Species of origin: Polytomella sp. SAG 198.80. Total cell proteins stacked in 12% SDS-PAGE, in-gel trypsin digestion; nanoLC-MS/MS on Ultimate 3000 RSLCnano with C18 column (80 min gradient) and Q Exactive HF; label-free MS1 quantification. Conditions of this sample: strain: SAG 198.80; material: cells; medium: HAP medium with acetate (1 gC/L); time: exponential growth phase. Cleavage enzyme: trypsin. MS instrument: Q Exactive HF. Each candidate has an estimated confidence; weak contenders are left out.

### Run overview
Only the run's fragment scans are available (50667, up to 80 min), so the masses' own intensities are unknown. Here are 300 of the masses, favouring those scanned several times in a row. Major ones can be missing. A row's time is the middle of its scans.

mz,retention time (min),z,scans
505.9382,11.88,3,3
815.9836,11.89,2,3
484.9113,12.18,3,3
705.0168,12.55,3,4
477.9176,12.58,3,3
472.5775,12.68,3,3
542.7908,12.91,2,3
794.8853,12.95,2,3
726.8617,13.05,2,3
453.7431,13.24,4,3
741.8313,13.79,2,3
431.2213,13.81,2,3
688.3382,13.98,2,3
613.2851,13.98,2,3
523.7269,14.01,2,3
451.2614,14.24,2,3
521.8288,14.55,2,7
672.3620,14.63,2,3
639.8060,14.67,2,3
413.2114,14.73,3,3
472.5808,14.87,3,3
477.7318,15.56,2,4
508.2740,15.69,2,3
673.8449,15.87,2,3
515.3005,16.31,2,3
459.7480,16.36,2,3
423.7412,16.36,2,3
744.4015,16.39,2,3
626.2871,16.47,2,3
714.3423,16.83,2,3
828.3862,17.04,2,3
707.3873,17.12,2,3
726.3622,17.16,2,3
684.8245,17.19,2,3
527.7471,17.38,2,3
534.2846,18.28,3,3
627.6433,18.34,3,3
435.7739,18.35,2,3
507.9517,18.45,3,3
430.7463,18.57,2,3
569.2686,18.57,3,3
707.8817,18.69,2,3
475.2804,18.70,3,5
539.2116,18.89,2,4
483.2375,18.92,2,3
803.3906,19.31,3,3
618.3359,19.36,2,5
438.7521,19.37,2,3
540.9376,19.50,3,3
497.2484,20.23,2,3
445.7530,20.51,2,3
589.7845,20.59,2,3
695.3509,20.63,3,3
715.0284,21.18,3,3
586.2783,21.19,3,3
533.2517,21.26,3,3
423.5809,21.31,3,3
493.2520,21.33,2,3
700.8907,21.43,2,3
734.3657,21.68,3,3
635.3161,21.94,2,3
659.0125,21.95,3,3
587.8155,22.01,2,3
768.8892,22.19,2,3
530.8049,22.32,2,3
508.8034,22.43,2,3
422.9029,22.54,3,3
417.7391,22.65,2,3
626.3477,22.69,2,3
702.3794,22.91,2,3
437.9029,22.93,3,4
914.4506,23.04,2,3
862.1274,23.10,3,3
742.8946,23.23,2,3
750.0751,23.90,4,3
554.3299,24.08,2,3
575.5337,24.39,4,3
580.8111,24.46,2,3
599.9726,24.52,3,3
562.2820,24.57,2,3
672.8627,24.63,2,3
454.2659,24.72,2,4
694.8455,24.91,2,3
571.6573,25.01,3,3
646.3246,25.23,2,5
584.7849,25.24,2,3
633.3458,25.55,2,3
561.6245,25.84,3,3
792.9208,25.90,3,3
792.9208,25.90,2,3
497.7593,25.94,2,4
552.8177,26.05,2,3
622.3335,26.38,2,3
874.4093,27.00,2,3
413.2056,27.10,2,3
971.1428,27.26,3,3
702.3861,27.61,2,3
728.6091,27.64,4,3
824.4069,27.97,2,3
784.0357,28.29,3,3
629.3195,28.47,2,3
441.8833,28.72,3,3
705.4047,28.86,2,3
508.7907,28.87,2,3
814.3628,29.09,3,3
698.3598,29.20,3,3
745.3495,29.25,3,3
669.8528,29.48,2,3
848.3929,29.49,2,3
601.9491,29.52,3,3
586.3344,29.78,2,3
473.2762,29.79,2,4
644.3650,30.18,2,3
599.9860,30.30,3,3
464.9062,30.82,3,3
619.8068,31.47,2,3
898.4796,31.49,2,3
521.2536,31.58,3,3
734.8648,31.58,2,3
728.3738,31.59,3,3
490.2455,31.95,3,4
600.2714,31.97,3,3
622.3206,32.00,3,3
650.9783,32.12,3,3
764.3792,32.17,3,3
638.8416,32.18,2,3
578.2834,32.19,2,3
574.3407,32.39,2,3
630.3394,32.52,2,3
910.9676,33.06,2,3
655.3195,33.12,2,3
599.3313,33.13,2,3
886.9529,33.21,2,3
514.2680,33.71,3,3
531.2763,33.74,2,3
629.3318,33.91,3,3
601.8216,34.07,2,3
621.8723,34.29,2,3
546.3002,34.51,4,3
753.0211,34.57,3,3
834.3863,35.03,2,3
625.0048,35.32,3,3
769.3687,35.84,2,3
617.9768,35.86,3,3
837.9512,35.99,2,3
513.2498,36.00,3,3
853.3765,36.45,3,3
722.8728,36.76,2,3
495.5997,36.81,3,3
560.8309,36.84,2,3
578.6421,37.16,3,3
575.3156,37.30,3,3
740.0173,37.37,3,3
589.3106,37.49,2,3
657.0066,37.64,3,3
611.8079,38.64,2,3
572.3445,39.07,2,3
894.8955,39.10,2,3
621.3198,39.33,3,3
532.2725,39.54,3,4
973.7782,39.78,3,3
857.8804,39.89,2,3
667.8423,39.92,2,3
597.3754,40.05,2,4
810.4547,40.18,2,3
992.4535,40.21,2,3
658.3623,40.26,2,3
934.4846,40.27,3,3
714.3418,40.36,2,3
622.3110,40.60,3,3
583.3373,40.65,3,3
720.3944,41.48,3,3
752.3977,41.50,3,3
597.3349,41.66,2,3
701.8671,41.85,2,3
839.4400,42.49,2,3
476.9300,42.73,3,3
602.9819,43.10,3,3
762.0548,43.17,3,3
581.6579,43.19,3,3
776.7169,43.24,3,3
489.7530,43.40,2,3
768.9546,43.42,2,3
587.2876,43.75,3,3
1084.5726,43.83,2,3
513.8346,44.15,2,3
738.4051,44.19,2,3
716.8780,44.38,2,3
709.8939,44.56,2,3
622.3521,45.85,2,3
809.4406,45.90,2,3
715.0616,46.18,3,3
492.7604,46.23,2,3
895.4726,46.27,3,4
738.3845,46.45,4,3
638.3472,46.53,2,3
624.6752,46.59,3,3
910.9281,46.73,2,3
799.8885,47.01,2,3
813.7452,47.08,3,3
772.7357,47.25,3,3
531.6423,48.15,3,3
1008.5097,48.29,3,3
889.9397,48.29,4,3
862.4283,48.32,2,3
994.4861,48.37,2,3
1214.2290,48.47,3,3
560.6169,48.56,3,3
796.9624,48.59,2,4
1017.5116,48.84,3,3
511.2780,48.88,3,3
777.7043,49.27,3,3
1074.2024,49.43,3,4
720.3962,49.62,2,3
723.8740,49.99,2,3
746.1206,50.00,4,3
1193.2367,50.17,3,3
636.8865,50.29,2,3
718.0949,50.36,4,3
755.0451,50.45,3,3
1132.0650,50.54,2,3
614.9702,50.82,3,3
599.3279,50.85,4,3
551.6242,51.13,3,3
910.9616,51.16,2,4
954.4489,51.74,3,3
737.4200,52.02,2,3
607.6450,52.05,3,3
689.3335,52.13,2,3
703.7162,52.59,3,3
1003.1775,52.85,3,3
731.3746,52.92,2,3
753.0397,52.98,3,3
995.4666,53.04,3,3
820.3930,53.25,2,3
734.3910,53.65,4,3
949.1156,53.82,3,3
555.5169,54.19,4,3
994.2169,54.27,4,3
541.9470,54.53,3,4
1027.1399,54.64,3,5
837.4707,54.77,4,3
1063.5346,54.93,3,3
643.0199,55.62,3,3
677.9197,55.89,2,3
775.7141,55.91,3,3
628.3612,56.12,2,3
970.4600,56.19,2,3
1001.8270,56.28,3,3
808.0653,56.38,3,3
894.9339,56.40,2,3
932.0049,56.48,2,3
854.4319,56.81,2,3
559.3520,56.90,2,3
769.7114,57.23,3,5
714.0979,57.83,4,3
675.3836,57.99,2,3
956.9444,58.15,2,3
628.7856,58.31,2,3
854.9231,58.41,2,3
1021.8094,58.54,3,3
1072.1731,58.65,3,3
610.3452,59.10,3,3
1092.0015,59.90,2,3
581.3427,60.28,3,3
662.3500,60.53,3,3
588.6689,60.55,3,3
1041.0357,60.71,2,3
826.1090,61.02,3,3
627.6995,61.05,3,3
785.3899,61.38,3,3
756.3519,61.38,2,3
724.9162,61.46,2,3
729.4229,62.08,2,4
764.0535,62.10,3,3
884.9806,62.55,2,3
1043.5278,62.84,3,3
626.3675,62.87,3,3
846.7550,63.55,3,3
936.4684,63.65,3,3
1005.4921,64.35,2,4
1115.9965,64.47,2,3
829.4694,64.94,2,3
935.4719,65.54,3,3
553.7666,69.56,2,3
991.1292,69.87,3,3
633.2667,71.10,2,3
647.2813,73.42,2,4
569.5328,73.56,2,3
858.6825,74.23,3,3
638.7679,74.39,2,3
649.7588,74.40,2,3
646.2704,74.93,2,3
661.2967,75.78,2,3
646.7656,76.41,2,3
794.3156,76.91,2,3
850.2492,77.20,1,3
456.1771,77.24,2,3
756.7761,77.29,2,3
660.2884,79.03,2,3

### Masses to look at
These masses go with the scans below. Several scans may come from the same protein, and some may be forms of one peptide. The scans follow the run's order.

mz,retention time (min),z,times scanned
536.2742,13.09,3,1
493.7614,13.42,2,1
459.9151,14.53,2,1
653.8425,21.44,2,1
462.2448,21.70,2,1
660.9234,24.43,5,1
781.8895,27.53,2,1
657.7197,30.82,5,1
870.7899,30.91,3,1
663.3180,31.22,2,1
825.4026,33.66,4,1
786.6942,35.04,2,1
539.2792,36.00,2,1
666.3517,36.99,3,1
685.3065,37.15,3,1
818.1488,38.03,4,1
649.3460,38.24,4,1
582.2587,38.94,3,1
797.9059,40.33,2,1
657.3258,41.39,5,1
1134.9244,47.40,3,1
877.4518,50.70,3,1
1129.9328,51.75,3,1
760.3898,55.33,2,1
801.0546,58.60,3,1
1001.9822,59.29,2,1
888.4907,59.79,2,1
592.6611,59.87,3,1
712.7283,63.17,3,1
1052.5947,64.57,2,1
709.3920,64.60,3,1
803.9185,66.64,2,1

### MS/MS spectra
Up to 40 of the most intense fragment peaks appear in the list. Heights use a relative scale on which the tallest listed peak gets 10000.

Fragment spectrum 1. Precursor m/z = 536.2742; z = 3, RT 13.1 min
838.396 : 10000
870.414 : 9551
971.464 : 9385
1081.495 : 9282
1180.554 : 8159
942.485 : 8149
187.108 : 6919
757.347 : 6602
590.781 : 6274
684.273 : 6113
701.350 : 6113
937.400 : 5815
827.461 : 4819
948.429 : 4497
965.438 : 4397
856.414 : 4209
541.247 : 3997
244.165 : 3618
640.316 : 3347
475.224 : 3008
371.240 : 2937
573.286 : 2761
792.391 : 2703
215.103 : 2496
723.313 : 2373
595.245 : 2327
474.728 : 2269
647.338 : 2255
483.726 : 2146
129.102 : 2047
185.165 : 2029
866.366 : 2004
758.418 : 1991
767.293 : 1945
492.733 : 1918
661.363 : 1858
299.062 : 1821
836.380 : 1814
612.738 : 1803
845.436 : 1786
Candidates, best first:
#1 DVIVVDQHQEEAPK	99%
Annotation: 244.165 -> y2+ +PK; 573.286 -> y5+ +EEA; 701.350 -> y6+ +Q; 838.396 -> y7+ +H; 1081.495 -> y9+ +DQ; 541.247 -> y9++; 1180.554 -> y10+ +V; 590.781 -> y10++; 640.316 -> y11++ +V; 215.103 -> b2+ +DV; 129.102 -> y1-H2O+; 474.728 -> y8-H2O++; 475.224 -> y8-NH3++; 187.108 -> a2+

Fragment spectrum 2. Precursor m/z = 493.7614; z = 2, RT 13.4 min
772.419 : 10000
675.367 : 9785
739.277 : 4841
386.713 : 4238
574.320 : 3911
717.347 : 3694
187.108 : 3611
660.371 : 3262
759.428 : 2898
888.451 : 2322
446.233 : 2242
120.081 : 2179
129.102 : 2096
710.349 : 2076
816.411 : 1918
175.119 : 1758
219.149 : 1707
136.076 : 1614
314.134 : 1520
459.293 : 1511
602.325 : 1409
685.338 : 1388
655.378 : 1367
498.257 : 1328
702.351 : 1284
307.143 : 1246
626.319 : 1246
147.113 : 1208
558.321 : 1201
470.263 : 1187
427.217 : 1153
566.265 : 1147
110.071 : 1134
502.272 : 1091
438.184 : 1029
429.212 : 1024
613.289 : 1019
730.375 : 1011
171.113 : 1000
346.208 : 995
Candidates, best first:
#1 DVPTDLAQK	99%
Annotation: 147.113 -> y1+ +K; 346.208 -> y3+ +AQ; 459.293 -> y4+ +L; 574.320 -> y5+ +D; 675.367 -> y6+ +T; 772.419 -> y7+ +P; 386.713 -> y7++; 129.102 -> y1-H2O+; 187.108 -> a2+; 314.134 -> internal-PTD; 427.217 -> internal-PTDL; 498.257 -> internal-PTDLA; 626.319 -> internal-PTDLAQ

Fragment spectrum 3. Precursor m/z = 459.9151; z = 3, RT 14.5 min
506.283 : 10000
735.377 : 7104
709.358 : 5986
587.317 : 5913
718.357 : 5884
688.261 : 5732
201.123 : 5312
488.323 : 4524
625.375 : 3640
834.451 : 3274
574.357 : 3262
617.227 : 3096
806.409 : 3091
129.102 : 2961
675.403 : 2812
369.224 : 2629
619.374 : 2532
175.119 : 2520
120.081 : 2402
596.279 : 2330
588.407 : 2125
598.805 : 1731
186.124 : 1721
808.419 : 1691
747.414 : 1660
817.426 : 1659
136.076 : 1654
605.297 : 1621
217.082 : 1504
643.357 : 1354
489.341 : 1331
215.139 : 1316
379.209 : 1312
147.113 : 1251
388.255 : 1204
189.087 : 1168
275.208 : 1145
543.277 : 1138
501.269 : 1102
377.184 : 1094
Candidates, best first:
#1 NVTDISQLPPHR picked at isotope +1	85%
Annotation: 175.119 -> y1+ +R; 506.283 -> y4+ +PPH; 619.374 -> y5+ +L; 747.414 -> y6+ +Q; 834.451 -> y7+ +S; 543.277 -> b5+; 817.426 -> y7-NH3+; 186.124 -> a2+

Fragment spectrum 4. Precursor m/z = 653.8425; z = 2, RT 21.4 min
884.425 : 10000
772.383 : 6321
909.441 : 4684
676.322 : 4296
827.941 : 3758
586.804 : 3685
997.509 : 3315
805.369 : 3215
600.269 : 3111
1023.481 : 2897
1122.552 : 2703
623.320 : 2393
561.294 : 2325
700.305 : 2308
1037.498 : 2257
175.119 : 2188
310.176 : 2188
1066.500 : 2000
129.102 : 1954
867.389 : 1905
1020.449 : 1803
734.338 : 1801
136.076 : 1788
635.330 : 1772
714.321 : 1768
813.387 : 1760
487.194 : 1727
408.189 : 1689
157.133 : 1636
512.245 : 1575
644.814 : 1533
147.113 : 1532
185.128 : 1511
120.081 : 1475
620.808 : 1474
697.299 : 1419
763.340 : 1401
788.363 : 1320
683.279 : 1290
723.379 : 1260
Candidates, best first:
#1 AIVNHSFDLYK	99%
Annotation: 147.113 -> y1+ +K; 310.176 -> y2+ +Y; 772.383 -> y6+; 909.441 -> y7+ +H; 1023.481 -> y8+ +N; 512.245 -> y8++; 1122.552 -> y9+ +V; 185.128 -> b2+ +AI; 884.425 -> b8+; 997.509 -> b9+ +L; 129.102 -> y1-H2O+; 867.389 -> b8-NH3+; 157.133 -> a2+; 487.194 -> internal-HSFD; 120.081 -> imm. F; 136.076 -> imm. Y

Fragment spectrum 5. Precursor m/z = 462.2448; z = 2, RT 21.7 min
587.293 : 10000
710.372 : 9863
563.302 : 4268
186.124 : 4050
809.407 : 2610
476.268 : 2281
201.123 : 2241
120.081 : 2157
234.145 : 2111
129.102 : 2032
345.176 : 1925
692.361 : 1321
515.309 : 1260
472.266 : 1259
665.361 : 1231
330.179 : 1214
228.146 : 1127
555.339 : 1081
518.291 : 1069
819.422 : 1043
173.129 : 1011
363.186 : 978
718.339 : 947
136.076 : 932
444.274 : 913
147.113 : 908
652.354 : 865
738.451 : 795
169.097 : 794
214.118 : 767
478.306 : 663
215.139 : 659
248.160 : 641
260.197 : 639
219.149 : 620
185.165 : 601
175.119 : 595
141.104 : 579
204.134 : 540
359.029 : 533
Candidates, best first:
#1 NVFSLESK	99%
Annotation: 147.113 -> y1+ +K; 234.145 -> y2+ +S; 363.186 -> y3+ +E; 476.268 -> y4+ +L; 563.302 -> y5+ +S; 710.372 -> y6+ +F; 214.118 -> b2+ +NV; 129.102 -> y1-H2O+; 345.176 -> y3-H2O+; 692.361 -> y6-H2O+; 186.124 -> a2+; 173.129 -> internal-SL-CO; 201.123 -> internal-SL; 120.081 -> imm. F
Another precursor seems to contribute: RAPFDMFDQKK [z=3] - 228.146 -> b2+; 472.266 -> b4+; 518.291 -> y4+; 587.293 -> b5+; 665.361 -> y5+

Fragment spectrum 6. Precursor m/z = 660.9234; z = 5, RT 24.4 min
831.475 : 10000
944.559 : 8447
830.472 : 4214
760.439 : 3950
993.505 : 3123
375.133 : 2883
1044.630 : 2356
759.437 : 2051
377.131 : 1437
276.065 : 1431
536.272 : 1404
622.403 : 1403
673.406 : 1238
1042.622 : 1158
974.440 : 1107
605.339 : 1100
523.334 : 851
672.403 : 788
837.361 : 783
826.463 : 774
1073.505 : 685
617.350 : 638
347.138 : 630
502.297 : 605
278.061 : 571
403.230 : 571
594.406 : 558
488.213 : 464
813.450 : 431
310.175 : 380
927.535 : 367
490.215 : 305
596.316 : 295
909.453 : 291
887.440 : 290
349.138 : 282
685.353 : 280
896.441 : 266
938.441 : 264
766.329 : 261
Candidates, best first:
#1 VRPIGVM(ox)GM(ox)LDQGEGDDKLIAVHADDPEYK	90%
Annotation: 310.175 -> y2+ +YK; 536.272 -> y4+ +PE; 766.329 -> y6+ +DD; 837.361 -> y7+ +A; 1073.505 -> y9+ +VH; 523.334 -> b5+; 622.403 -> b6+ +V; 826.463 -> b8+ +M(ox)G; 594.406 -> a6+

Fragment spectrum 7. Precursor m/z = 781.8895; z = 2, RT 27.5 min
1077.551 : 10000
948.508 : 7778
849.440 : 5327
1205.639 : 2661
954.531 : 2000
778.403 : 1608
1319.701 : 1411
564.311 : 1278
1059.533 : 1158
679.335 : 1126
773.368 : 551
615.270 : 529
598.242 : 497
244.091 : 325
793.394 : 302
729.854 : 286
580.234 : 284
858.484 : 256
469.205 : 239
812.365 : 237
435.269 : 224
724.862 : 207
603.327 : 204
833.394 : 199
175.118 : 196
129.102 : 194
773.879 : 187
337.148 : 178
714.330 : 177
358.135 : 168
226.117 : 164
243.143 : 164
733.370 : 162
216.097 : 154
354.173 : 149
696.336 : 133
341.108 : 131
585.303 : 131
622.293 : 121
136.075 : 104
Candidates, best first:
#1 NENKEVAVDELFR	99%
Annotation: 175.118 -> y1+ +R; 435.269 -> y3+ +LF; 564.311 -> y4+ +E; 679.335 -> y5+ +D; 778.403 -> y6+ +V; 849.440 -> y7+ +A; 948.508 -> y8+ +V; 1077.551 -> y9+ +E; 1205.639 -> y10+ +K; 603.327 -> y10++; 1319.701 -> y11+ +N; 724.862 -> y12++ +E; 244.091 -> b2+ +NE; 358.135 -> b3+ +N; 615.270 -> b5+ +KE; 714.330 -> b6+ +V; 1059.533 -> y9-H2O+; 341.108 -> b3-NH3+; 469.205 -> b4-NH3+; 598.242 -> b5-NH3+; 216.097 -> a2+; 773.368 -> precursor-NH3++; 243.143 -> internal-NK

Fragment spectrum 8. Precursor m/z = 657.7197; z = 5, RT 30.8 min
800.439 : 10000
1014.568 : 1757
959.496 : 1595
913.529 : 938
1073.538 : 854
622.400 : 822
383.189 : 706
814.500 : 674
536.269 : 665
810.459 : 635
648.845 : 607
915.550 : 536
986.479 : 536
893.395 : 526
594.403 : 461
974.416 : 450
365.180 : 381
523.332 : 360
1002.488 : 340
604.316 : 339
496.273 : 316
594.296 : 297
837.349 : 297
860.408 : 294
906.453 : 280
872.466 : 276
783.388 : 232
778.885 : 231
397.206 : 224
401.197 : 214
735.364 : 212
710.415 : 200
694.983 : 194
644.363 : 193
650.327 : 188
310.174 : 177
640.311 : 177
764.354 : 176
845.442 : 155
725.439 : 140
Against scan 6, this peptide measures about 16.02 Da lighter. Recurring here: scan 6's b5+, b6+, y2+, y4+ and y7+. Shifted by that mass: scan 6's b8+ to 810.459.
Candidates, best first:
#1 VRPIGVMGM(ox)LDQGEGDDKLIAVHADDPEYK	80%
#2 VRPIGVM(ox)GMLDQGEGDDKLIAVHADDPEYK	5%
Localization is not certain.
Annotation for the leading candidate: 310.174 -> y2+ +YK; 536.269 -> y4+ +PE; 837.349 -> y7+ +ADD; 974.416 -> y8+ +H; 523.332 -> b5+; 622.400 -> b6+ +V; 810.459 -> b8+ +MG; 778.885 -> b15++; 594.403 -> a6+

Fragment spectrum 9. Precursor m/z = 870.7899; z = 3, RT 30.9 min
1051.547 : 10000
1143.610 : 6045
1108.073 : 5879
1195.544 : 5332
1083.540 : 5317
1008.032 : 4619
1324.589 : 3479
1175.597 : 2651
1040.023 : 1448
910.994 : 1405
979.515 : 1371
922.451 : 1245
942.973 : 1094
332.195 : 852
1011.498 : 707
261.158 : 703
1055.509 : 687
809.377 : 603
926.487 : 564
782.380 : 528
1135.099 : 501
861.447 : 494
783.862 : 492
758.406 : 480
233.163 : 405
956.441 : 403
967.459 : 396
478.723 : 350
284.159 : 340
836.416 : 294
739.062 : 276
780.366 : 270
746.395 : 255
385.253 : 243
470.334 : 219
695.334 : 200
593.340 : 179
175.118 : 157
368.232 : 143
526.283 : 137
Candidates, best first:
#1 LFAISGHVNRPVTVEEEM(ox)SIPLR	90%
Annotation: 175.118 -> y1+ +R; 385.253 -> y3+ +PL; 861.447 -> y7+; 942.973 -> y16++; 1040.023 -> y18++ +GH; 1083.540 -> y19++ +S; 1175.597 -> y21++ +AI; 261.158 -> b2+ +LF; 332.195 -> b3+ +A; 368.232 -> y3-NH3+; 926.487 -> y8-CH4SO+; 910.994 -> y16-CH4SO++; 1008.032 -> y18-CH4SO++; 1051.547 -> y19-CH4SO++; 1143.610 -> y21-CH4SO++; 233.163 -> a2+; 526.283 -> internal-PVTVE

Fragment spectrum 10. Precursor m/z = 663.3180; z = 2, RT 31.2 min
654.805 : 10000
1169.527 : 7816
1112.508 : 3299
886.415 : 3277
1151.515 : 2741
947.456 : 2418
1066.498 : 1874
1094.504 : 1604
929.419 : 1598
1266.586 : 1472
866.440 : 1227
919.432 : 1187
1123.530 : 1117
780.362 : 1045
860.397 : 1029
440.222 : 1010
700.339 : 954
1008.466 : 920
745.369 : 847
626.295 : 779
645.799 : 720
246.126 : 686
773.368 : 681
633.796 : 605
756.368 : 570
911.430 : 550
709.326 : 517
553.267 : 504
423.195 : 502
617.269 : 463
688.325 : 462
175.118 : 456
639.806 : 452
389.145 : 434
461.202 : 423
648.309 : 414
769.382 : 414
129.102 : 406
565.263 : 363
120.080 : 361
Candidates, best first:
#1 RGPEWFSSFGR	99%
Annotation: 175.118 -> y1+ +R; 553.267 -> y5+; 700.339 -> y6+ +F; 886.415 -> y7+ +W; 1112.508 -> y9+ +PE; 1169.527 -> y10+ +G; 440.222 -> b4+; 626.295 -> b5+ +W; 773.368 -> b6+ +F; 860.397 -> b7+ +S; 1094.504 -> b9+ +SF; 1151.515 -> b10+ +G; 423.195 -> b4-NH3+; 929.419 -> b8-H2O+; 745.369 -> a6+; 1066.498 -> a9+; 1123.530 -> a10+; 654.805 -> precursor-NH3++; 120.080 -> imm. F

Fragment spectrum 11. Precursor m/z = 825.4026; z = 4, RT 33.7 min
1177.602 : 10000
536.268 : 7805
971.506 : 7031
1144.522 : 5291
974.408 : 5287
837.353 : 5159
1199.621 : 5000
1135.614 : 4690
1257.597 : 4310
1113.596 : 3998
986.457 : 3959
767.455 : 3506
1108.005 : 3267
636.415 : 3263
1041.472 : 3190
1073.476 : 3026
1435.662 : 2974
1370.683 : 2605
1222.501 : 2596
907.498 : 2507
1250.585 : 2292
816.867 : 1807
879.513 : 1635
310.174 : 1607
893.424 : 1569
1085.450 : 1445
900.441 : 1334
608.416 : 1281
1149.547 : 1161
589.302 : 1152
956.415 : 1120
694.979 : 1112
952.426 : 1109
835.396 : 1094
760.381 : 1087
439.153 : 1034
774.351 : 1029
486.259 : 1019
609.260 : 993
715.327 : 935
Compared with scan 6, the neutral mass is about 2.00 Da lighter. The peaks in common include that scan's y2+, y4+ and y7+.
Candidates, best first:
#1 VR(me)PIGVMGM(ox)LDQGEGDDKLIAVHADDPEYK	75%
#2 VR(me)PIGVM(ox)GMLDQGEGDDKLIAVHADDPEYK	5%
Localization is not certain.
Annotation for the leading candidate: 310.174 -> y2+ +YK; 536.268 -> y4+ +PE; 837.353 -> y7+ +ADD; 974.408 -> y8+ +H; 1073.476 -> y9+ +V; 1144.522 -> y10+ +A; 1257.597 -> y11+ +I; 1370.683 -> y12+ +L; 893.424 -> y16++; 986.457 -> y18++ +GE; 1108.005 -> y20++ +DQ; 636.415 -> b6+; 767.455 -> b7+ +M; 971.506 -> b9+ +GM(ox); 486.259 -> b9++; 1199.621 -> b11+ +LD; 956.415 -> y8-H2O+; 1041.472 -> y19-H2O++; 1135.614 -> b11-CH4SO+; 608.416 -> a6+; 439.153 -> internal-HADD

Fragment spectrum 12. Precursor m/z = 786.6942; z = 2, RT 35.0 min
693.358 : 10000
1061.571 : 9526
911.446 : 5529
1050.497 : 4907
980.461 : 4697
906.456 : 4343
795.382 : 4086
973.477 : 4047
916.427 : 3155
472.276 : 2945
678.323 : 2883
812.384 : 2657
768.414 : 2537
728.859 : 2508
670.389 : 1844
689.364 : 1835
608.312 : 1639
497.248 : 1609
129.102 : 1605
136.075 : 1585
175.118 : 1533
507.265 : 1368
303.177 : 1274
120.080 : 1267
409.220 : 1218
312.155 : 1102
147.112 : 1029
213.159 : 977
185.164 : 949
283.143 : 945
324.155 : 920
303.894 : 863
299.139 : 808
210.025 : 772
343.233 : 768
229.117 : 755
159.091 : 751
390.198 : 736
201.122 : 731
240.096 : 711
Candidates, best first: unknown

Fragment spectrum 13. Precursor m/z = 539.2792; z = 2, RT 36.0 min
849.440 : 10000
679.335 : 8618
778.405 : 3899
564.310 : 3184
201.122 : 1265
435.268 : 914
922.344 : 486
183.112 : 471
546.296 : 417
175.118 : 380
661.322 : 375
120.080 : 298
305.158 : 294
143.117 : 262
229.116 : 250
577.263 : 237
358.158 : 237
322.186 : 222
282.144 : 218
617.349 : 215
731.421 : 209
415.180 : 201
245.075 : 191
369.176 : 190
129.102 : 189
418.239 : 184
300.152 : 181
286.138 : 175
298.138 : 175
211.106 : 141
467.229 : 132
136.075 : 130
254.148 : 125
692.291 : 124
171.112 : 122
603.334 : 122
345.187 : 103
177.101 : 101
Relative to scan 7, the neutral mass is about 485.22 Da lighter. Recurring here: scan 7's y1+, y3+, y4+, y5+, y6+ and y7+. Moved by the same mass: scan 7's b6+ to 229.116 (b2+ here).
Candidates, best first:
#1 EVAVDELFR	99%
Annotation: 175.118 -> y1+ +R; 322.186 -> y2+ +F; 435.268 -> y3+ +L; 564.310 -> y4+ +E; 679.335 -> y5+ +D; 778.405 -> y6+ +V; 849.440 -> y7+ +A; 229.116 -> b2+ +EV; 300.152 -> b3+ +A; 305.158 -> y2-NH3+; 418.239 -> y3-NH3+; 546.296 -> y4-H2O+; 661.322 -> y5-H2O+; 211.106 -> b2-H2O+; 282.144 -> b3-H2O+; 201.122 -> a2+; 143.117 -> internal-VA-CO; 171.112 -> internal-VA; 245.075 -> internal-DE; 286.138 -> internal-AVD; 358.158 -> internal-DEL; 415.180 -> internal-AVDE; 120.080 -> imm. F

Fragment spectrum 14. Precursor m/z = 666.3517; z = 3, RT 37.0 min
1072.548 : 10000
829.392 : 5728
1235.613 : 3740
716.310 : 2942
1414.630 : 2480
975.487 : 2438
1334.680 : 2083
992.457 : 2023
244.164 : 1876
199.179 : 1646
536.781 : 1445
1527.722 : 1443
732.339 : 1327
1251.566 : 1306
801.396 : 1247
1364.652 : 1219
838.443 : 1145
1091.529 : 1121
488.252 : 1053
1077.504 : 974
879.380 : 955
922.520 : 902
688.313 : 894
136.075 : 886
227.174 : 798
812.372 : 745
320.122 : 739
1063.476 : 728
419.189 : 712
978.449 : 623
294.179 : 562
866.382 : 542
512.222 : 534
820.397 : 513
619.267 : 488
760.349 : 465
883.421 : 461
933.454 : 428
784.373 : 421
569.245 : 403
Candidates, best first:
#1 ILYSSVVYPHNYGFIPK	90%
Annotation: 244.164 -> y2+ +PK; 838.443 -> y7+; 488.252 -> y8++ +H; 1072.548 -> y9+ +P; 536.781 -> y9++; 1235.613 -> y10+ +Y; 1334.680 -> y11+ +V; 227.174 -> b2+ +IL; 199.179 -> a2+; 512.222 -> internal-YPHN; 569.245 -> internal-PHNYG; 716.310 -> internal-PHNYGF; 136.075 -> imm. Y

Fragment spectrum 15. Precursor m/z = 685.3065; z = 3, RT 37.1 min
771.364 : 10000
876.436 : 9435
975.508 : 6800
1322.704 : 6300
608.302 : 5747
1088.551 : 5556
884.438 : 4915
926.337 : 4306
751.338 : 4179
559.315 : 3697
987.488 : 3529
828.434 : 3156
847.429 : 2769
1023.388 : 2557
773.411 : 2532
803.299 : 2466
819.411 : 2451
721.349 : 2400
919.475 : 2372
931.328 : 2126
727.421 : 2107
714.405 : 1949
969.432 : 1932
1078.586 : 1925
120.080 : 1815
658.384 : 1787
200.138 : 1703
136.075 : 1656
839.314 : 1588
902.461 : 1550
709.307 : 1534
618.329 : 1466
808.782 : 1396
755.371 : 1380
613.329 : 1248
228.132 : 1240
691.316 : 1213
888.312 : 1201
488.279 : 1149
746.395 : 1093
Candidates, best first:
#1 DDNSKGDAYGFLYFQGEK	90%
Annotation: 608.302 -> y5+; 771.364 -> y6+ +Y; 884.438 -> y7+ +L; 1088.551 -> y9+ +GF; 1023.388 -> b10+; 120.080 -> imm. F; 136.075 -> imm. Y

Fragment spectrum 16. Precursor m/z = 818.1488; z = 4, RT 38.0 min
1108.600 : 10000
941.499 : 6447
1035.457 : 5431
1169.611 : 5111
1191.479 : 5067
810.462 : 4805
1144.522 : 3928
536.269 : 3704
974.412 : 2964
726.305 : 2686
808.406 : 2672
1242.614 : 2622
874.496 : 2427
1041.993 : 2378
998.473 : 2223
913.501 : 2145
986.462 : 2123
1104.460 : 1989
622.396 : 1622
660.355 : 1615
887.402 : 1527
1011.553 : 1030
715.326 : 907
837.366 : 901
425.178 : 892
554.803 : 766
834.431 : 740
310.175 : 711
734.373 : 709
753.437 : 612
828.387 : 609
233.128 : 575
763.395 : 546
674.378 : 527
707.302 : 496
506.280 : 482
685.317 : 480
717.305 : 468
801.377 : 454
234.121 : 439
Candidates, best first:
#1 VRPIGVMGMLDQGEGDDKLIAVHADDPEYK picked at isotope +1	80%
#2 VRPIGVMGMLDQ(deam)GEGDDKLIAVHADDPEYK	10%
Deamidation and a 13C precursor both add about 1 Da.
Annotation for the leading candidate: 310.175 -> y2+ +YK; 536.269 -> y4+ +PE; 837.366 -> y7+ +ADD; 974.412 -> y8+ +H; 1144.522 -> y10+ +AV; 986.462 -> y18++; 622.396 -> b6+; 753.437 -> b7+ +M; 810.462 -> b8+ +G; 941.499 -> b9+ +M; 1169.611 -> b11+ +LD; 828.387 -> b16++; 913.501 -> a9+

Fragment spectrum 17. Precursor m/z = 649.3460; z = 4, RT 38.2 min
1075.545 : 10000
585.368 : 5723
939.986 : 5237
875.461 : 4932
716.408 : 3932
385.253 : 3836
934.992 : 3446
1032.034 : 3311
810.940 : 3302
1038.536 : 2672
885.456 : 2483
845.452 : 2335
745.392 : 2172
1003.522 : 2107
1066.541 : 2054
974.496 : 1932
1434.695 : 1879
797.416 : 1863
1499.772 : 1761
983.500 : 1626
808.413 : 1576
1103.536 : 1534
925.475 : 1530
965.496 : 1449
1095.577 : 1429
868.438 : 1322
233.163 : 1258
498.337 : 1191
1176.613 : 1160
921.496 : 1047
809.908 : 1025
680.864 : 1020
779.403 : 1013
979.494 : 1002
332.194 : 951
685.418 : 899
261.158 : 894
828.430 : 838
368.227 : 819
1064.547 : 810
Relative to scan 9, the neutral mass is about 15.99 Da lighter. The peaks in common include scan 9's b2+, b3+ and y3+. Shifted by that mass, divided by the ion's charge: scan 9's y7+ to 845.452, y16++ to 934.992, y18++ to 1032.034, y19++ to 1075.545.
Candidates, best first:
#1 LFAISGHVNRPVTVEEEMSIPLR	99%
Annotation: 385.253 -> y3+ +PLR; 498.337 -> y4+ +I; 585.368 -> y5+ +S; 716.408 -> y6+ +M; 845.452 -> y7+ +E; 974.496 -> y8+ +E; 1103.536 -> y9+ +E; 1499.772 -> y13+; 828.430 -> y14++ +R; 885.456 -> y15++ +N; 934.992 -> y16++ +V; 1003.522 -> y17++ +H; 1032.034 -> y18++ +G; 1075.545 -> y19++ +S; 261.158 -> b2+ +LF; 332.194 -> b3+ +A; 810.940 -> b15++; 875.461 -> b16++ +E; 939.986 -> b17++ +E; 368.227 -> y3-NH3+; 1066.541 -> y19-H2O++; 921.496 -> b9-H2O+; 233.163 -> a2+

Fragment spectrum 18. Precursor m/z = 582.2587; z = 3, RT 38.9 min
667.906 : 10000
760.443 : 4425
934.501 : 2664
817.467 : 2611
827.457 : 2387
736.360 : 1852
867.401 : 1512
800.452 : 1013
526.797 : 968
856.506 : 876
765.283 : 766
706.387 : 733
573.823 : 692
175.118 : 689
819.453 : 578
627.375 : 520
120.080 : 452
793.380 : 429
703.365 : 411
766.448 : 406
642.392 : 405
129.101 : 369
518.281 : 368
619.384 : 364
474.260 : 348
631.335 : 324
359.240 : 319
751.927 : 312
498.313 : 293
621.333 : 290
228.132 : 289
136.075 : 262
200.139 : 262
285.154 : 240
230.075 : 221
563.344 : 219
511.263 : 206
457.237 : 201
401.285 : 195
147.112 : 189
Candidates, best first:
#1 KM(ox)C(cam)DDVIMDFDALR	99%
Annotation: 175.118 -> y1+ +R; 359.240 -> y3+ +AL; 474.260 -> y4+ +D; 621.333 -> y5+ +F; 736.360 -> y6+ +D; 867.401 -> y7+ +M; 765.283 -> b6+; 457.237 -> y4-NH3+; 120.080 -> imm. F

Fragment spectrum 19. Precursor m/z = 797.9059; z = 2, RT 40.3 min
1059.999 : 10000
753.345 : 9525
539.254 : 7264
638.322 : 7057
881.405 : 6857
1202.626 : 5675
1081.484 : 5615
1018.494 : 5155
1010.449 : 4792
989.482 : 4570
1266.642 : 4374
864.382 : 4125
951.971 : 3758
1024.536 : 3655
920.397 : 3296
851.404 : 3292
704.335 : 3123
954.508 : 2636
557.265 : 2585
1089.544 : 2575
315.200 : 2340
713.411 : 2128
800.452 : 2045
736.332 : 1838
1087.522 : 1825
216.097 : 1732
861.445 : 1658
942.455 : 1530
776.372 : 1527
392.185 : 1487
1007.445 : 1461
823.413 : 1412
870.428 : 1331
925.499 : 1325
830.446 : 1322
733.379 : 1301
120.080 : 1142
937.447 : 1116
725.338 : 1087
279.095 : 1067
Candidates, best first:
#1 YDILVEM(ox)GIIDPAK picked at isotope +2	50%
Annotation: 315.200 -> y3+ +PAK; 713.411 -> y7+; 989.482 -> y9+ +EM(ox); 279.095 -> b2+ +YD; 392.185 -> b3+ +I; 733.379 -> b6+ +LVE; 937.447 -> b8+ +M(ox)G

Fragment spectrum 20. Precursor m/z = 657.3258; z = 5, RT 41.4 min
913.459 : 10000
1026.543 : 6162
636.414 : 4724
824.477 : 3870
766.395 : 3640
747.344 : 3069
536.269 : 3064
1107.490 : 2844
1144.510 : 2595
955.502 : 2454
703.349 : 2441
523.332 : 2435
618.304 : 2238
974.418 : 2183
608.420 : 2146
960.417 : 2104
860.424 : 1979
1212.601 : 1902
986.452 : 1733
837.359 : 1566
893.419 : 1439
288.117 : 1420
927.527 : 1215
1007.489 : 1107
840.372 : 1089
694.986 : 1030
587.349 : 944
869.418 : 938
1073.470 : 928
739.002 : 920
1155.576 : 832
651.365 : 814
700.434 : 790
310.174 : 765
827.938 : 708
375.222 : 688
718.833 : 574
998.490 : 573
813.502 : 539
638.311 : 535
Candidates, best first:
#1 VR(me)PIGVMGMLDQGEGDDKLIAVHADDPEYK	30%
Annotation: 310.174 -> y2+ +YK; 536.269 -> y4+ +PE; 837.359 -> y7+ +ADD; 974.418 -> y8+ +H; 1073.470 -> y9+ +V; 1144.510 -> y10+ +A; 893.419 -> y16++; 986.452 -> y18++ +GE; 739.002 -> y20+++ +DQ; 636.414 -> b6+; 824.477 -> b8+ +MG; 955.502 -> b9+ +M; 638.311 -> b18+++; 375.222 -> b7-H2O++; 608.420 -> a6+

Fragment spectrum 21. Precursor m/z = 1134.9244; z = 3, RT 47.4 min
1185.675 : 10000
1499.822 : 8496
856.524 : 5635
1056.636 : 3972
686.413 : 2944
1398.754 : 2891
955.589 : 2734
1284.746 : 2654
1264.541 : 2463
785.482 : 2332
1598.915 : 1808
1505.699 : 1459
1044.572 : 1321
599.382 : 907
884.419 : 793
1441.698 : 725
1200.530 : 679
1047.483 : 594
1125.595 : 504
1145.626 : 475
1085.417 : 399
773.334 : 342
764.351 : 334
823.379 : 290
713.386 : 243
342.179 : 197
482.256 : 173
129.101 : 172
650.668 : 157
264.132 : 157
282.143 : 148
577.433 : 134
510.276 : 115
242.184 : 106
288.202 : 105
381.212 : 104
Candidates, best first:
#1 LKPPFPAGM(ox)GLYGC(cam)PTTVTNVETVAVSPTILR	90%
Annotation: 288.202 -> y2+ +LR; 599.382 -> y5+ +PTI; 686.413 -> y6+ +S; 785.482 -> y7+ +V; 856.524 -> y8+ +A; 955.589 -> y9+ +V; 1056.636 -> y10+ +T; 1185.675 -> y11+ +E; 1284.746 -> y12+ +V; 1499.822 -> y14+ +TN; 1598.915 -> y15+ +V; 242.184 -> b2+ +LK; 1125.595 -> b11+; 1505.699 -> b14+ +YGC(cam); 342.179 -> internal-PPF

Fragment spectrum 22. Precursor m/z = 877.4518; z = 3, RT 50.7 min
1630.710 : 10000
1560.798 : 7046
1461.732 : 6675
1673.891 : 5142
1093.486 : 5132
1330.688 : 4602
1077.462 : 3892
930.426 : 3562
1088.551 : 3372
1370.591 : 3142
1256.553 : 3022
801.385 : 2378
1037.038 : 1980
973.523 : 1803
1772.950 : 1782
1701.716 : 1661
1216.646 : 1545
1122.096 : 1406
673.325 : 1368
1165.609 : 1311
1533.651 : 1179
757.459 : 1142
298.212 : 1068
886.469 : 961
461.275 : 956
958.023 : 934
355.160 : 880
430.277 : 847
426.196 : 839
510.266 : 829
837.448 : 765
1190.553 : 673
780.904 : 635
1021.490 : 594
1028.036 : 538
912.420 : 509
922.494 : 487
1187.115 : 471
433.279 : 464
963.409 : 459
Candidates, best first:
#1 TAQSGLGTAAVIVMNKDTDVIDAIAR	90%
Annotation: 430.277 -> y4+; 757.459 -> y7+ +VID; 973.523 -> y9+ +TD; 1088.551 -> y10+ +D; 1216.646 -> y11+ +K; 1330.688 -> y12+ +N; 1461.732 -> y13+ +M; 1560.798 -> y14+ +V; 780.904 -> y14++; 1673.891 -> y15+ +I; 837.448 -> y15++; 1772.950 -> y16+ +V; 922.494 -> y17++ +A; 958.023 -> y18++ +A; 1037.038 -> y20++ +GT; 1122.096 -> y22++ +GL; 1165.609 -> y23++ +S; 1028.036 -> y20-H2O++

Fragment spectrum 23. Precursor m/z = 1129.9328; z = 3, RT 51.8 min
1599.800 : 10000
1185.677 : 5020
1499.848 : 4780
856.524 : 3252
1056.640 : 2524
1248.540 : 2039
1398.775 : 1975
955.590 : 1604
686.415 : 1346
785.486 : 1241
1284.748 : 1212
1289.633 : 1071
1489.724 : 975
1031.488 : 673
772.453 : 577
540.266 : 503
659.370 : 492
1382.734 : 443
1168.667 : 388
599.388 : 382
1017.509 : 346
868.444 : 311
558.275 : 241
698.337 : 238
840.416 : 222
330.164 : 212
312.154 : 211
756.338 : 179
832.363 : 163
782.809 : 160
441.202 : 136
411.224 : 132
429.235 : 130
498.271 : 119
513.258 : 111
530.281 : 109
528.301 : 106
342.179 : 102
Candidates, best first:
#1 LKPPFPAGMGLYGC(cam)PTTVTNVETVAVSPTILR picked at isotope +1	90%
Annotation: 599.388 -> y5+; 686.415 -> y6+ +S; 785.486 -> y7+ +V; 856.524 -> y8+ +A; 955.590 -> y9+ +V; 1056.640 -> y10+ +T; 1185.677 -> y11+ +E; 1284.748 -> y12+ +V; 1398.775 -> y13+ +N; 1499.848 -> y14+ +T; 1489.724 -> b14+; 1168.667 -> y11-NH3+; 312.154 -> internal-VET-H2O; 330.164 -> internal-VET; 342.179 -> internal-PPF; 429.235 -> internal-VETV

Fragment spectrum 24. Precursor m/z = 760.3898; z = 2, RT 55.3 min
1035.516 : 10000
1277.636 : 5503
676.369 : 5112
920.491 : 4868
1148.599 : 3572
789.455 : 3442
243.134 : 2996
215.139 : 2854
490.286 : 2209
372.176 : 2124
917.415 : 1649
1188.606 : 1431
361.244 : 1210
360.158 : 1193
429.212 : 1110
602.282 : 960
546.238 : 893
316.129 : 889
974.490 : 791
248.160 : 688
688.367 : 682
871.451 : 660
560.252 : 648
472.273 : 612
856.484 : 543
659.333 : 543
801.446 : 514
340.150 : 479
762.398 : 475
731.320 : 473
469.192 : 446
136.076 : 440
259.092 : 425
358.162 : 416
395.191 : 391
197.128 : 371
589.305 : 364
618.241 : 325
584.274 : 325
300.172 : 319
Candidates, best first:
#1 LEEIDMLWEITK	99%
Annotation: 248.160 -> y2+ +TK; 361.244 -> y3+ +I; 490.286 -> y4+ +E; 676.369 -> y5+ +W; 789.455 -> y6+ +L; 920.491 -> y7+ +M; 1035.516 -> y8+ +D; 1148.599 -> y9+ +I; 1277.636 -> y10+ +E; 243.134 -> b2+ +LE; 372.176 -> b3+ +E; 731.320 -> b6+ +IDM; 472.273 -> y4-H2O+; 659.333 -> y5-NH3+; 215.139 -> a2+; 259.092 -> internal-EE; 300.172 -> internal-LW; 316.129 -> internal-WE; 340.150 -> internal-EID-H2O; 358.162 -> internal-EID; 360.158 -> internal-IDM; 429.212 -> internal-LWE; 546.238 -> internal-DMLW; 560.252 -> internal-MLWE

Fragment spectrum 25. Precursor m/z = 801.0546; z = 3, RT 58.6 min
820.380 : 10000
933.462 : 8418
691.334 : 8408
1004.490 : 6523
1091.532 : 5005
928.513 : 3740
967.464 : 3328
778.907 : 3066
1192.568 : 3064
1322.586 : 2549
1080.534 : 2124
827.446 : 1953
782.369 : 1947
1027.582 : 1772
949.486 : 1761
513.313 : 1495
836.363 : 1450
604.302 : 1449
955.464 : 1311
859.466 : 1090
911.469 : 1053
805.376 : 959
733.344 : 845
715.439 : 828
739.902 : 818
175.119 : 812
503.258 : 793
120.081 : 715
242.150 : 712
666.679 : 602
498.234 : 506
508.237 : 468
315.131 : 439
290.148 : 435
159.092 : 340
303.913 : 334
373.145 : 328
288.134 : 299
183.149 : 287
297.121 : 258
Candidates, best first:
#1 FSAEQGLSFIETSALESTNVDR	99%
Annotation: 175.119 -> y1+ +R; 290.148 -> y2+ +D; 503.258 -> y4+ +NV; 604.302 -> y5+ +T; 691.334 -> y6+ +S; 933.462 -> y8+ +LE; 1004.490 -> y9+ +A; 1091.532 -> y10+ +S; 1192.568 -> y11+ +T; 733.344 -> b7+; 820.380 -> b8+ +S; 967.464 -> b9+ +F; 1080.534 -> b10+ +I; 288.134 -> b3-H2O+; 297.121 -> internal-EQG-H2O; 315.131 -> internal-EQG; 120.081 -> imm. F

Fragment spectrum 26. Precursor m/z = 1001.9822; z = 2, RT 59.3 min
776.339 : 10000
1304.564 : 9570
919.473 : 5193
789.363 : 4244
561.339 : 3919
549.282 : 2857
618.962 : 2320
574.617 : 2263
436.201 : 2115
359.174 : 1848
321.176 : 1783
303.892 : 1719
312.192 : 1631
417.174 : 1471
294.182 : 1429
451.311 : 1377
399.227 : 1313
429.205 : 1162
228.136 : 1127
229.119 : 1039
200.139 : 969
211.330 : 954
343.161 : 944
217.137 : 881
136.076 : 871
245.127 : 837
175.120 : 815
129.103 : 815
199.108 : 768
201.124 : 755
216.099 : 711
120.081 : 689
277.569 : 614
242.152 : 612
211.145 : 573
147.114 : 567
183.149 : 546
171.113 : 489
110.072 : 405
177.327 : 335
Candidates, best first: unknown

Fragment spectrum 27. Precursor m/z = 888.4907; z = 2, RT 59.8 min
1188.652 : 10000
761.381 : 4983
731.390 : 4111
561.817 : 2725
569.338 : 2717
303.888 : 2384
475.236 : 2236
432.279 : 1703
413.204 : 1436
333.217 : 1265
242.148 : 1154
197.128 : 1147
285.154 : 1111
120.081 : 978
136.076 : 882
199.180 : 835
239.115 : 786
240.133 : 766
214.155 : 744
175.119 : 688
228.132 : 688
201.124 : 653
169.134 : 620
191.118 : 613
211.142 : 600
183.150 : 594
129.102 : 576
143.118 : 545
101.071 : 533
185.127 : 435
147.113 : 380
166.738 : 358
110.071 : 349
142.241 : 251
Candidates, best first:
#1 AFQQILTEIYHVVSK	90%
Annotation: 147.113 -> y1+ +K; 333.217 -> y3+ +VS; 432.279 -> y4+ +V; 569.338 -> y5+ +H; 1188.652 -> y10+; 475.236 -> b4+; 129.102 -> y1-H2O+; 191.118 -> a2+; 214.155 -> internal-QI-CO; 242.148 -> internal-QI; 101.071 -> imm. Q; 110.071 -> imm. H; 120.081 -> imm. F; 136.076 -> imm. Y

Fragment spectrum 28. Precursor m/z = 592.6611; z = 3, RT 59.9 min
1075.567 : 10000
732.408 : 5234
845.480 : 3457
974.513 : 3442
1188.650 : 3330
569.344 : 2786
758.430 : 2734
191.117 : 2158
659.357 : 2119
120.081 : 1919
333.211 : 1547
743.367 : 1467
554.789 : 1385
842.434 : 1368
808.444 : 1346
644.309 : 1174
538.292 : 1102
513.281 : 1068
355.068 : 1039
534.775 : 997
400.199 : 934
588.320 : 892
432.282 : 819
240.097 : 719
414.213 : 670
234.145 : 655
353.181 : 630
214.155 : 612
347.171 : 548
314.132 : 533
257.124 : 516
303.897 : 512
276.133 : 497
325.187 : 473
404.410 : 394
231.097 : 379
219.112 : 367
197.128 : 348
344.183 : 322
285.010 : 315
The same neutral mass as scan 27, in a different charge state and at about the same time. Recurring here: that scan's y3+, y4+, y5+ and y10+.
Candidates, best first:
#1 AFQQILTEIYHVVSK	99%
Annotation: 234.145 -> y2+ +SK; 333.211 -> y3+ +V; 432.282 -> y4+ +V; 569.344 -> y5+ +H; 732.408 -> y6+ +Y; 845.480 -> y7+ +I; 974.513 -> y8+ +E; 1075.567 -> y9+ +T; 538.292 -> y9++; 1188.650 -> y10+ +L; 219.112 -> b2+ +AF; 347.171 -> b3+ +Q; 588.320 -> b5+ +QI; 191.117 -> a2+; 231.097 -> internal-TE; 257.124 -> internal-QQ; 276.133 -> internal-FQ; 344.183 -> internal-LTE; 400.199 -> internal-YHV; 414.213 -> internal-IYH; 513.281 -> internal-IYHV; 120.081 -> imm. F

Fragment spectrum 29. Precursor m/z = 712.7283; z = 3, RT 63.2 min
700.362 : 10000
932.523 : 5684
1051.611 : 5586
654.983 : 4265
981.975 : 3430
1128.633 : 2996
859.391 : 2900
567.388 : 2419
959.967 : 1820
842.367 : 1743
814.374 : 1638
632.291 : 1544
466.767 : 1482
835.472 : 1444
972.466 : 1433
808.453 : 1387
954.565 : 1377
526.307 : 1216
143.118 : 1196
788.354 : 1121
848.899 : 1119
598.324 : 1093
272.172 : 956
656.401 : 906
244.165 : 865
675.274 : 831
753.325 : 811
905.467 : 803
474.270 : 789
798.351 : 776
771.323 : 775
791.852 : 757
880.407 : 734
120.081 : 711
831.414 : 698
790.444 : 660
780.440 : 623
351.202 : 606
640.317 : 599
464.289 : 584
Candidates, best first:
#1 GGW(diox)DNLLAIIPGGSSVPLLPK	35%
Annotation: 244.165 -> y2+ +PK; 567.388 -> y5+ +PLL; 954.565 -> y10+; 1051.611 -> y11+ +P; 526.307 -> y11++; 675.274 -> b6+; 788.354 -> b7+ +L; 859.391 -> b8+ +A; 972.466 -> b9+ +I; 771.323 -> b7-NH3+; 842.367 -> b8-NH3+

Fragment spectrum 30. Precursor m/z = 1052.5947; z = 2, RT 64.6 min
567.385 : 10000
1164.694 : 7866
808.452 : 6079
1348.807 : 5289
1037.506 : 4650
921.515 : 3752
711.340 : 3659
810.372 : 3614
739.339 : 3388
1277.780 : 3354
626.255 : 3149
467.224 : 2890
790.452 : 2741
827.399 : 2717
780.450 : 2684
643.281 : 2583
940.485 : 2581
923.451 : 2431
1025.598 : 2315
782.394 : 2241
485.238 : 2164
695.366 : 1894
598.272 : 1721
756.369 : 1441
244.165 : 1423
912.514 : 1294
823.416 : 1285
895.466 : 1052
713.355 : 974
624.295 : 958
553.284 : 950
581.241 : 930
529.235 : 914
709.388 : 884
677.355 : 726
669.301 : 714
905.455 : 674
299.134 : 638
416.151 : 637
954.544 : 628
Candidates, best first:
#1 GGWDNLLAIIPGGSSVPLLPK	90%
Annotation: 244.165 -> y2+ +PK; 567.385 -> y5+ +PLL; 954.544 -> y10+; 1164.694 -> y12+ +IP; 1277.780 -> y13+ +I; 1348.807 -> y14+ +A; 416.151 -> b4+; 643.281 -> b6+ +NL; 756.369 -> b7+ +L; 827.399 -> b8+ +A; 940.485 -> b9+ +I; 626.255 -> b6-NH3+; 739.339 -> b7-NH3+; 810.372 -> b8-NH3+; 923.451 -> b9-NH3+; 299.134 -> internal-PGGS; 529.235 -> internal-WDNL

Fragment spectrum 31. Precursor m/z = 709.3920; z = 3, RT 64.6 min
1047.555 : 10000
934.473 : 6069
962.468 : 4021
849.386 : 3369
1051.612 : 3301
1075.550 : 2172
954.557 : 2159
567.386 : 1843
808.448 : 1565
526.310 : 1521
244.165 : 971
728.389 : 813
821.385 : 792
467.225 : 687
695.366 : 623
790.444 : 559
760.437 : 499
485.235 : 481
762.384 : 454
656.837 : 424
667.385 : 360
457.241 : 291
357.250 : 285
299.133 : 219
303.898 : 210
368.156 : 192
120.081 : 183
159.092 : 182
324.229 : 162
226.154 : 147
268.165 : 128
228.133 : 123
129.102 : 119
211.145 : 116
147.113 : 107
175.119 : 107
Candidates, best first:
#1 GGWDNLLAIIPGGSSVPLLPK, carrying a sodium ion in place of a proton (+21.982 Da) at an undetermined site	40%
Annotation: 147.113 -> y1+ +K; 244.165 -> y2+ +P; 357.250 -> y3+ +L; 567.386 -> y5+ +PL; 954.557 -> y10+; 1051.612 -> y11+ +P; 526.310 -> y11++; 849.386 -> b8+; 962.468 -> b9+ +I; 1075.550 -> b10+ +I; 129.102 -> y1-H2O+; 226.154 -> y2-H2O+; 821.385 -> a8+; 934.473 -> a9+; 1047.555 -> a10+; 211.145 -> internal-IP; 228.133 -> internal-NL; 268.165 -> internal-IPG; 299.133 -> internal-PGGS; 324.229 -> internal-IIP; 485.235 -> internal-PGGSSV; 159.092 -> imm. W

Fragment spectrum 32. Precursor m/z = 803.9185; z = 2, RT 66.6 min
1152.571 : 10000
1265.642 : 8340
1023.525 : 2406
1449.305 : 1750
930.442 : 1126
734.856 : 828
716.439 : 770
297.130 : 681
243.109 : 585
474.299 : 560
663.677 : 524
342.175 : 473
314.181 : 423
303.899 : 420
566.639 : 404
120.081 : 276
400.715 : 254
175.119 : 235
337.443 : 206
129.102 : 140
Candidates, best first:
#1 AGNVIEC(cam)FIEVLSR	99%
Annotation: 175.119 -> y1+ +R; 474.299 -> y4+ +VLS; 716.439 -> y6+ +IE; 1023.525 -> y8+ +C(cam)F; 1152.571 -> y9+ +E; 1265.642 -> y10+ +I; 243.109 -> b3+ +AGN; 342.175 -> b4+ +V; 314.181 -> a4+; 120.081 -> imm. F

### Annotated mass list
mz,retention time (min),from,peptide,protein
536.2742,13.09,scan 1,DVIVVDQHQEEAPK,Uncharacterized protein (A0A7S0YH17)
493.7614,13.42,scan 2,DVPTDLAQK,Uncharacterized protein (A0A7S0YH17)
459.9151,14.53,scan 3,NVTDISQLPPHR picked at isotope +1,inorganic diphosphatase (A0A7S0YRN4)
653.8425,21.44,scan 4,AIVNHSFDLYK,inorganic diphosphatase (A0A7S0YRN4)
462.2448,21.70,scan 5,NVFSLESK,Uncharacterized protein (A0A7S0YH17)
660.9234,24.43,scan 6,VRPIGVM(ox)GM(ox)LDQGEGDDKLIAVHADDPEYK,inorganic diphosphatase (A0A7S0YRN4)
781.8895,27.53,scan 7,NENKEVAVDELFR,inorganic diphosphatase (A0A7S0YRN4)
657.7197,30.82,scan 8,VRPIGVMGM(ox)LDQGEGDDKLIAVHADDPEYK (site uncertain),inorganic diphosphatase (A0A7S0YRN4)
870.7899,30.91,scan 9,LFAISGHVNRPVTVEEEM(ox)SIPLR,"NADH dehydrogenase [ubiquinone] flavoprotein 1, mitochondrial (A0A7S0V3A3)"
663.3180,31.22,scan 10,RGPEWFSSFGR,"NADH dehydrogenase [ubiquinone] flavoprotein 1, mitochondrial (A0A7S0V3A3)"
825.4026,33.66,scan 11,VR(me)PIGVMGM(ox)LDQGEGDDKLIAVHADDPEYK (uncertain),"inorganic diphosphatase (A0A7S0YRN4), if the peptide is right"
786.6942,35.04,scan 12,unknown,-
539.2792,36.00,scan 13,EVAVDELFR,inorganic diphosphatase (A0A7S0YRN4)
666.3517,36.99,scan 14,ILYSSVVYPHNYGFIPK,inorganic diphosphatase (A0A7S0YRN4)
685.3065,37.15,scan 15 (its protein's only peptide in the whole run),DDNSKGDAYGFLYFQGEK,Uncharacterized protein (A0A7S0UM05) (rests on one peptide)
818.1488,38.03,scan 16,VRPIGVMGMLDQGEGDDKLIAVHADDPEYK picked at isotope +1 (uncertain),inorganic diphosphatase (A0A7S0YRN4)
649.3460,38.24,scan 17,LFAISGHVNRPVTVEEEMSIPLR,"NADH dehydrogenase [ubiquinone] flavoprotein 1, mitochondrial (A0A7S0V3A3)"
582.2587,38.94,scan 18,KM(ox)C(cam)DDVIMDFDALR,"NADH dehydrogenase [ubiquinone] flavoprotein 1, mitochondrial (A0A7S0V3A3)"
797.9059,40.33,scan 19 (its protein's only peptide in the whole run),YDILVEM(ox)GIIDPAK picked at isotope +2 (uncertain),"Uncharacterized protein (A0A7S0UM05), if the peptide is right (rests on one peptide)"
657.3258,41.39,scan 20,VR(me)PIGVMGMLDQGEGDDKLIAVHADDPEYK (only a guess),"inorganic diphosphatase (A0A7S0YRN4), if the peptide is right"
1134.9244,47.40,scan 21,LKPPFPAGM(ox)GLYGC(cam)PTTVTNVETVAVSPTILR,"NADH dehydrogenase [ubiquinone] flavoprotein 1, mitochondrial (A0A7S0V3A3)"
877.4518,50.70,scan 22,TAQSGLGTAAVIVMNKDTDVIDAIAR,"NADH dehydrogenase [ubiquinone] flavoprotein 1, mitochondrial (A0A7S0V3A3)"
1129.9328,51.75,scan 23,LKPPFPAGMGLYGC(cam)PTTVTNVETVAVSPTILR picked at isotope +1,"NADH dehydrogenase [ubiquinone] flavoprotein 1, mitochondrial (A0A7S0V3A3)"
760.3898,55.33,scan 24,LEEIDMLWEITK,"NADH dehydrogenase [ubiquinone] flavoprotein 1, mitochondrial (A0A7S0V3A3)"
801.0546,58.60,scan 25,FSAEQGLSFIETSALESTNVDR,Uncharacterized protein (A0A7S0YH17)
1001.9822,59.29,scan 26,unknown,-
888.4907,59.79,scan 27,AFQQILTEIYHVVSK,Uncharacterized protein (A0A7S0YH17)
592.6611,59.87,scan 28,AFQQILTEIYHVVSK,Uncharacterized protein (A0A7S0YH17)
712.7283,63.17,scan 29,GGW(diox)DNLLAIIPGGSSVPLLPK (only a guess),"NADH dehydrogenase [ubiquinone] flavoprotein 1, mitochondrial (A0A7S0V3A3), if the peptide is right"
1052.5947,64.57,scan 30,GGWDNLLAIIPGGSSVPLLPK,"NADH dehydrogenase [ubiquinone] flavoprotein 1, mitochondrial (A0A7S0V3A3)"
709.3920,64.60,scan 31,"GGWDNLLAIIPGGSSVPLLPK plus a sodium ion in place of a proton (+21.982 Da), site not determined (only a guess)","NADH dehydrogenase [ubiquinone] flavoprotein 1, mitochondrial (A0A7S0V3A3), if the peptide is right"
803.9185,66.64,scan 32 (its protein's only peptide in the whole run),AGNVIEC(cam)FIEVLSR,Uncharacterized protein (A0A7S0YHP1) (rests on one peptide)

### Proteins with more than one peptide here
- Scans 1, 2, 5, 25, 27 and 28: 5 peptides of Uncharacterized protein (PPAR00522_LOCUS6464, A0A7S0YH17, Polytomella parva). These scans cover residues 35-42, 134-179 and 196-209 of its 215 residues.
- Scans 3, 4, 6, 7, 8, 13, 14 and 16: 6 peptides of inorganic diphosphatase (PPAR00522_LOCUS17144, A0A7S0YRN4, Polytomella parva). These scans cover residues 52-68, 95-136, 150-162 and 169-179 of its 193 residues. Scans 11 and 20 may belong here too.
- Scans 9, 10, 17, 18, 21, 22, 23, 24 and 30: 7 peptides of NADH dehydrogenase [ubiquinone] flavoprotein 1, mitochondrial (PPAR00522_LOCUS14001, A0A7S0V3A3, Polytomella parva). These scans cover residues 230-272, 280-302, 314-374 and 411-422 of its 466 residues. Scans 29 and 31 may belong here too.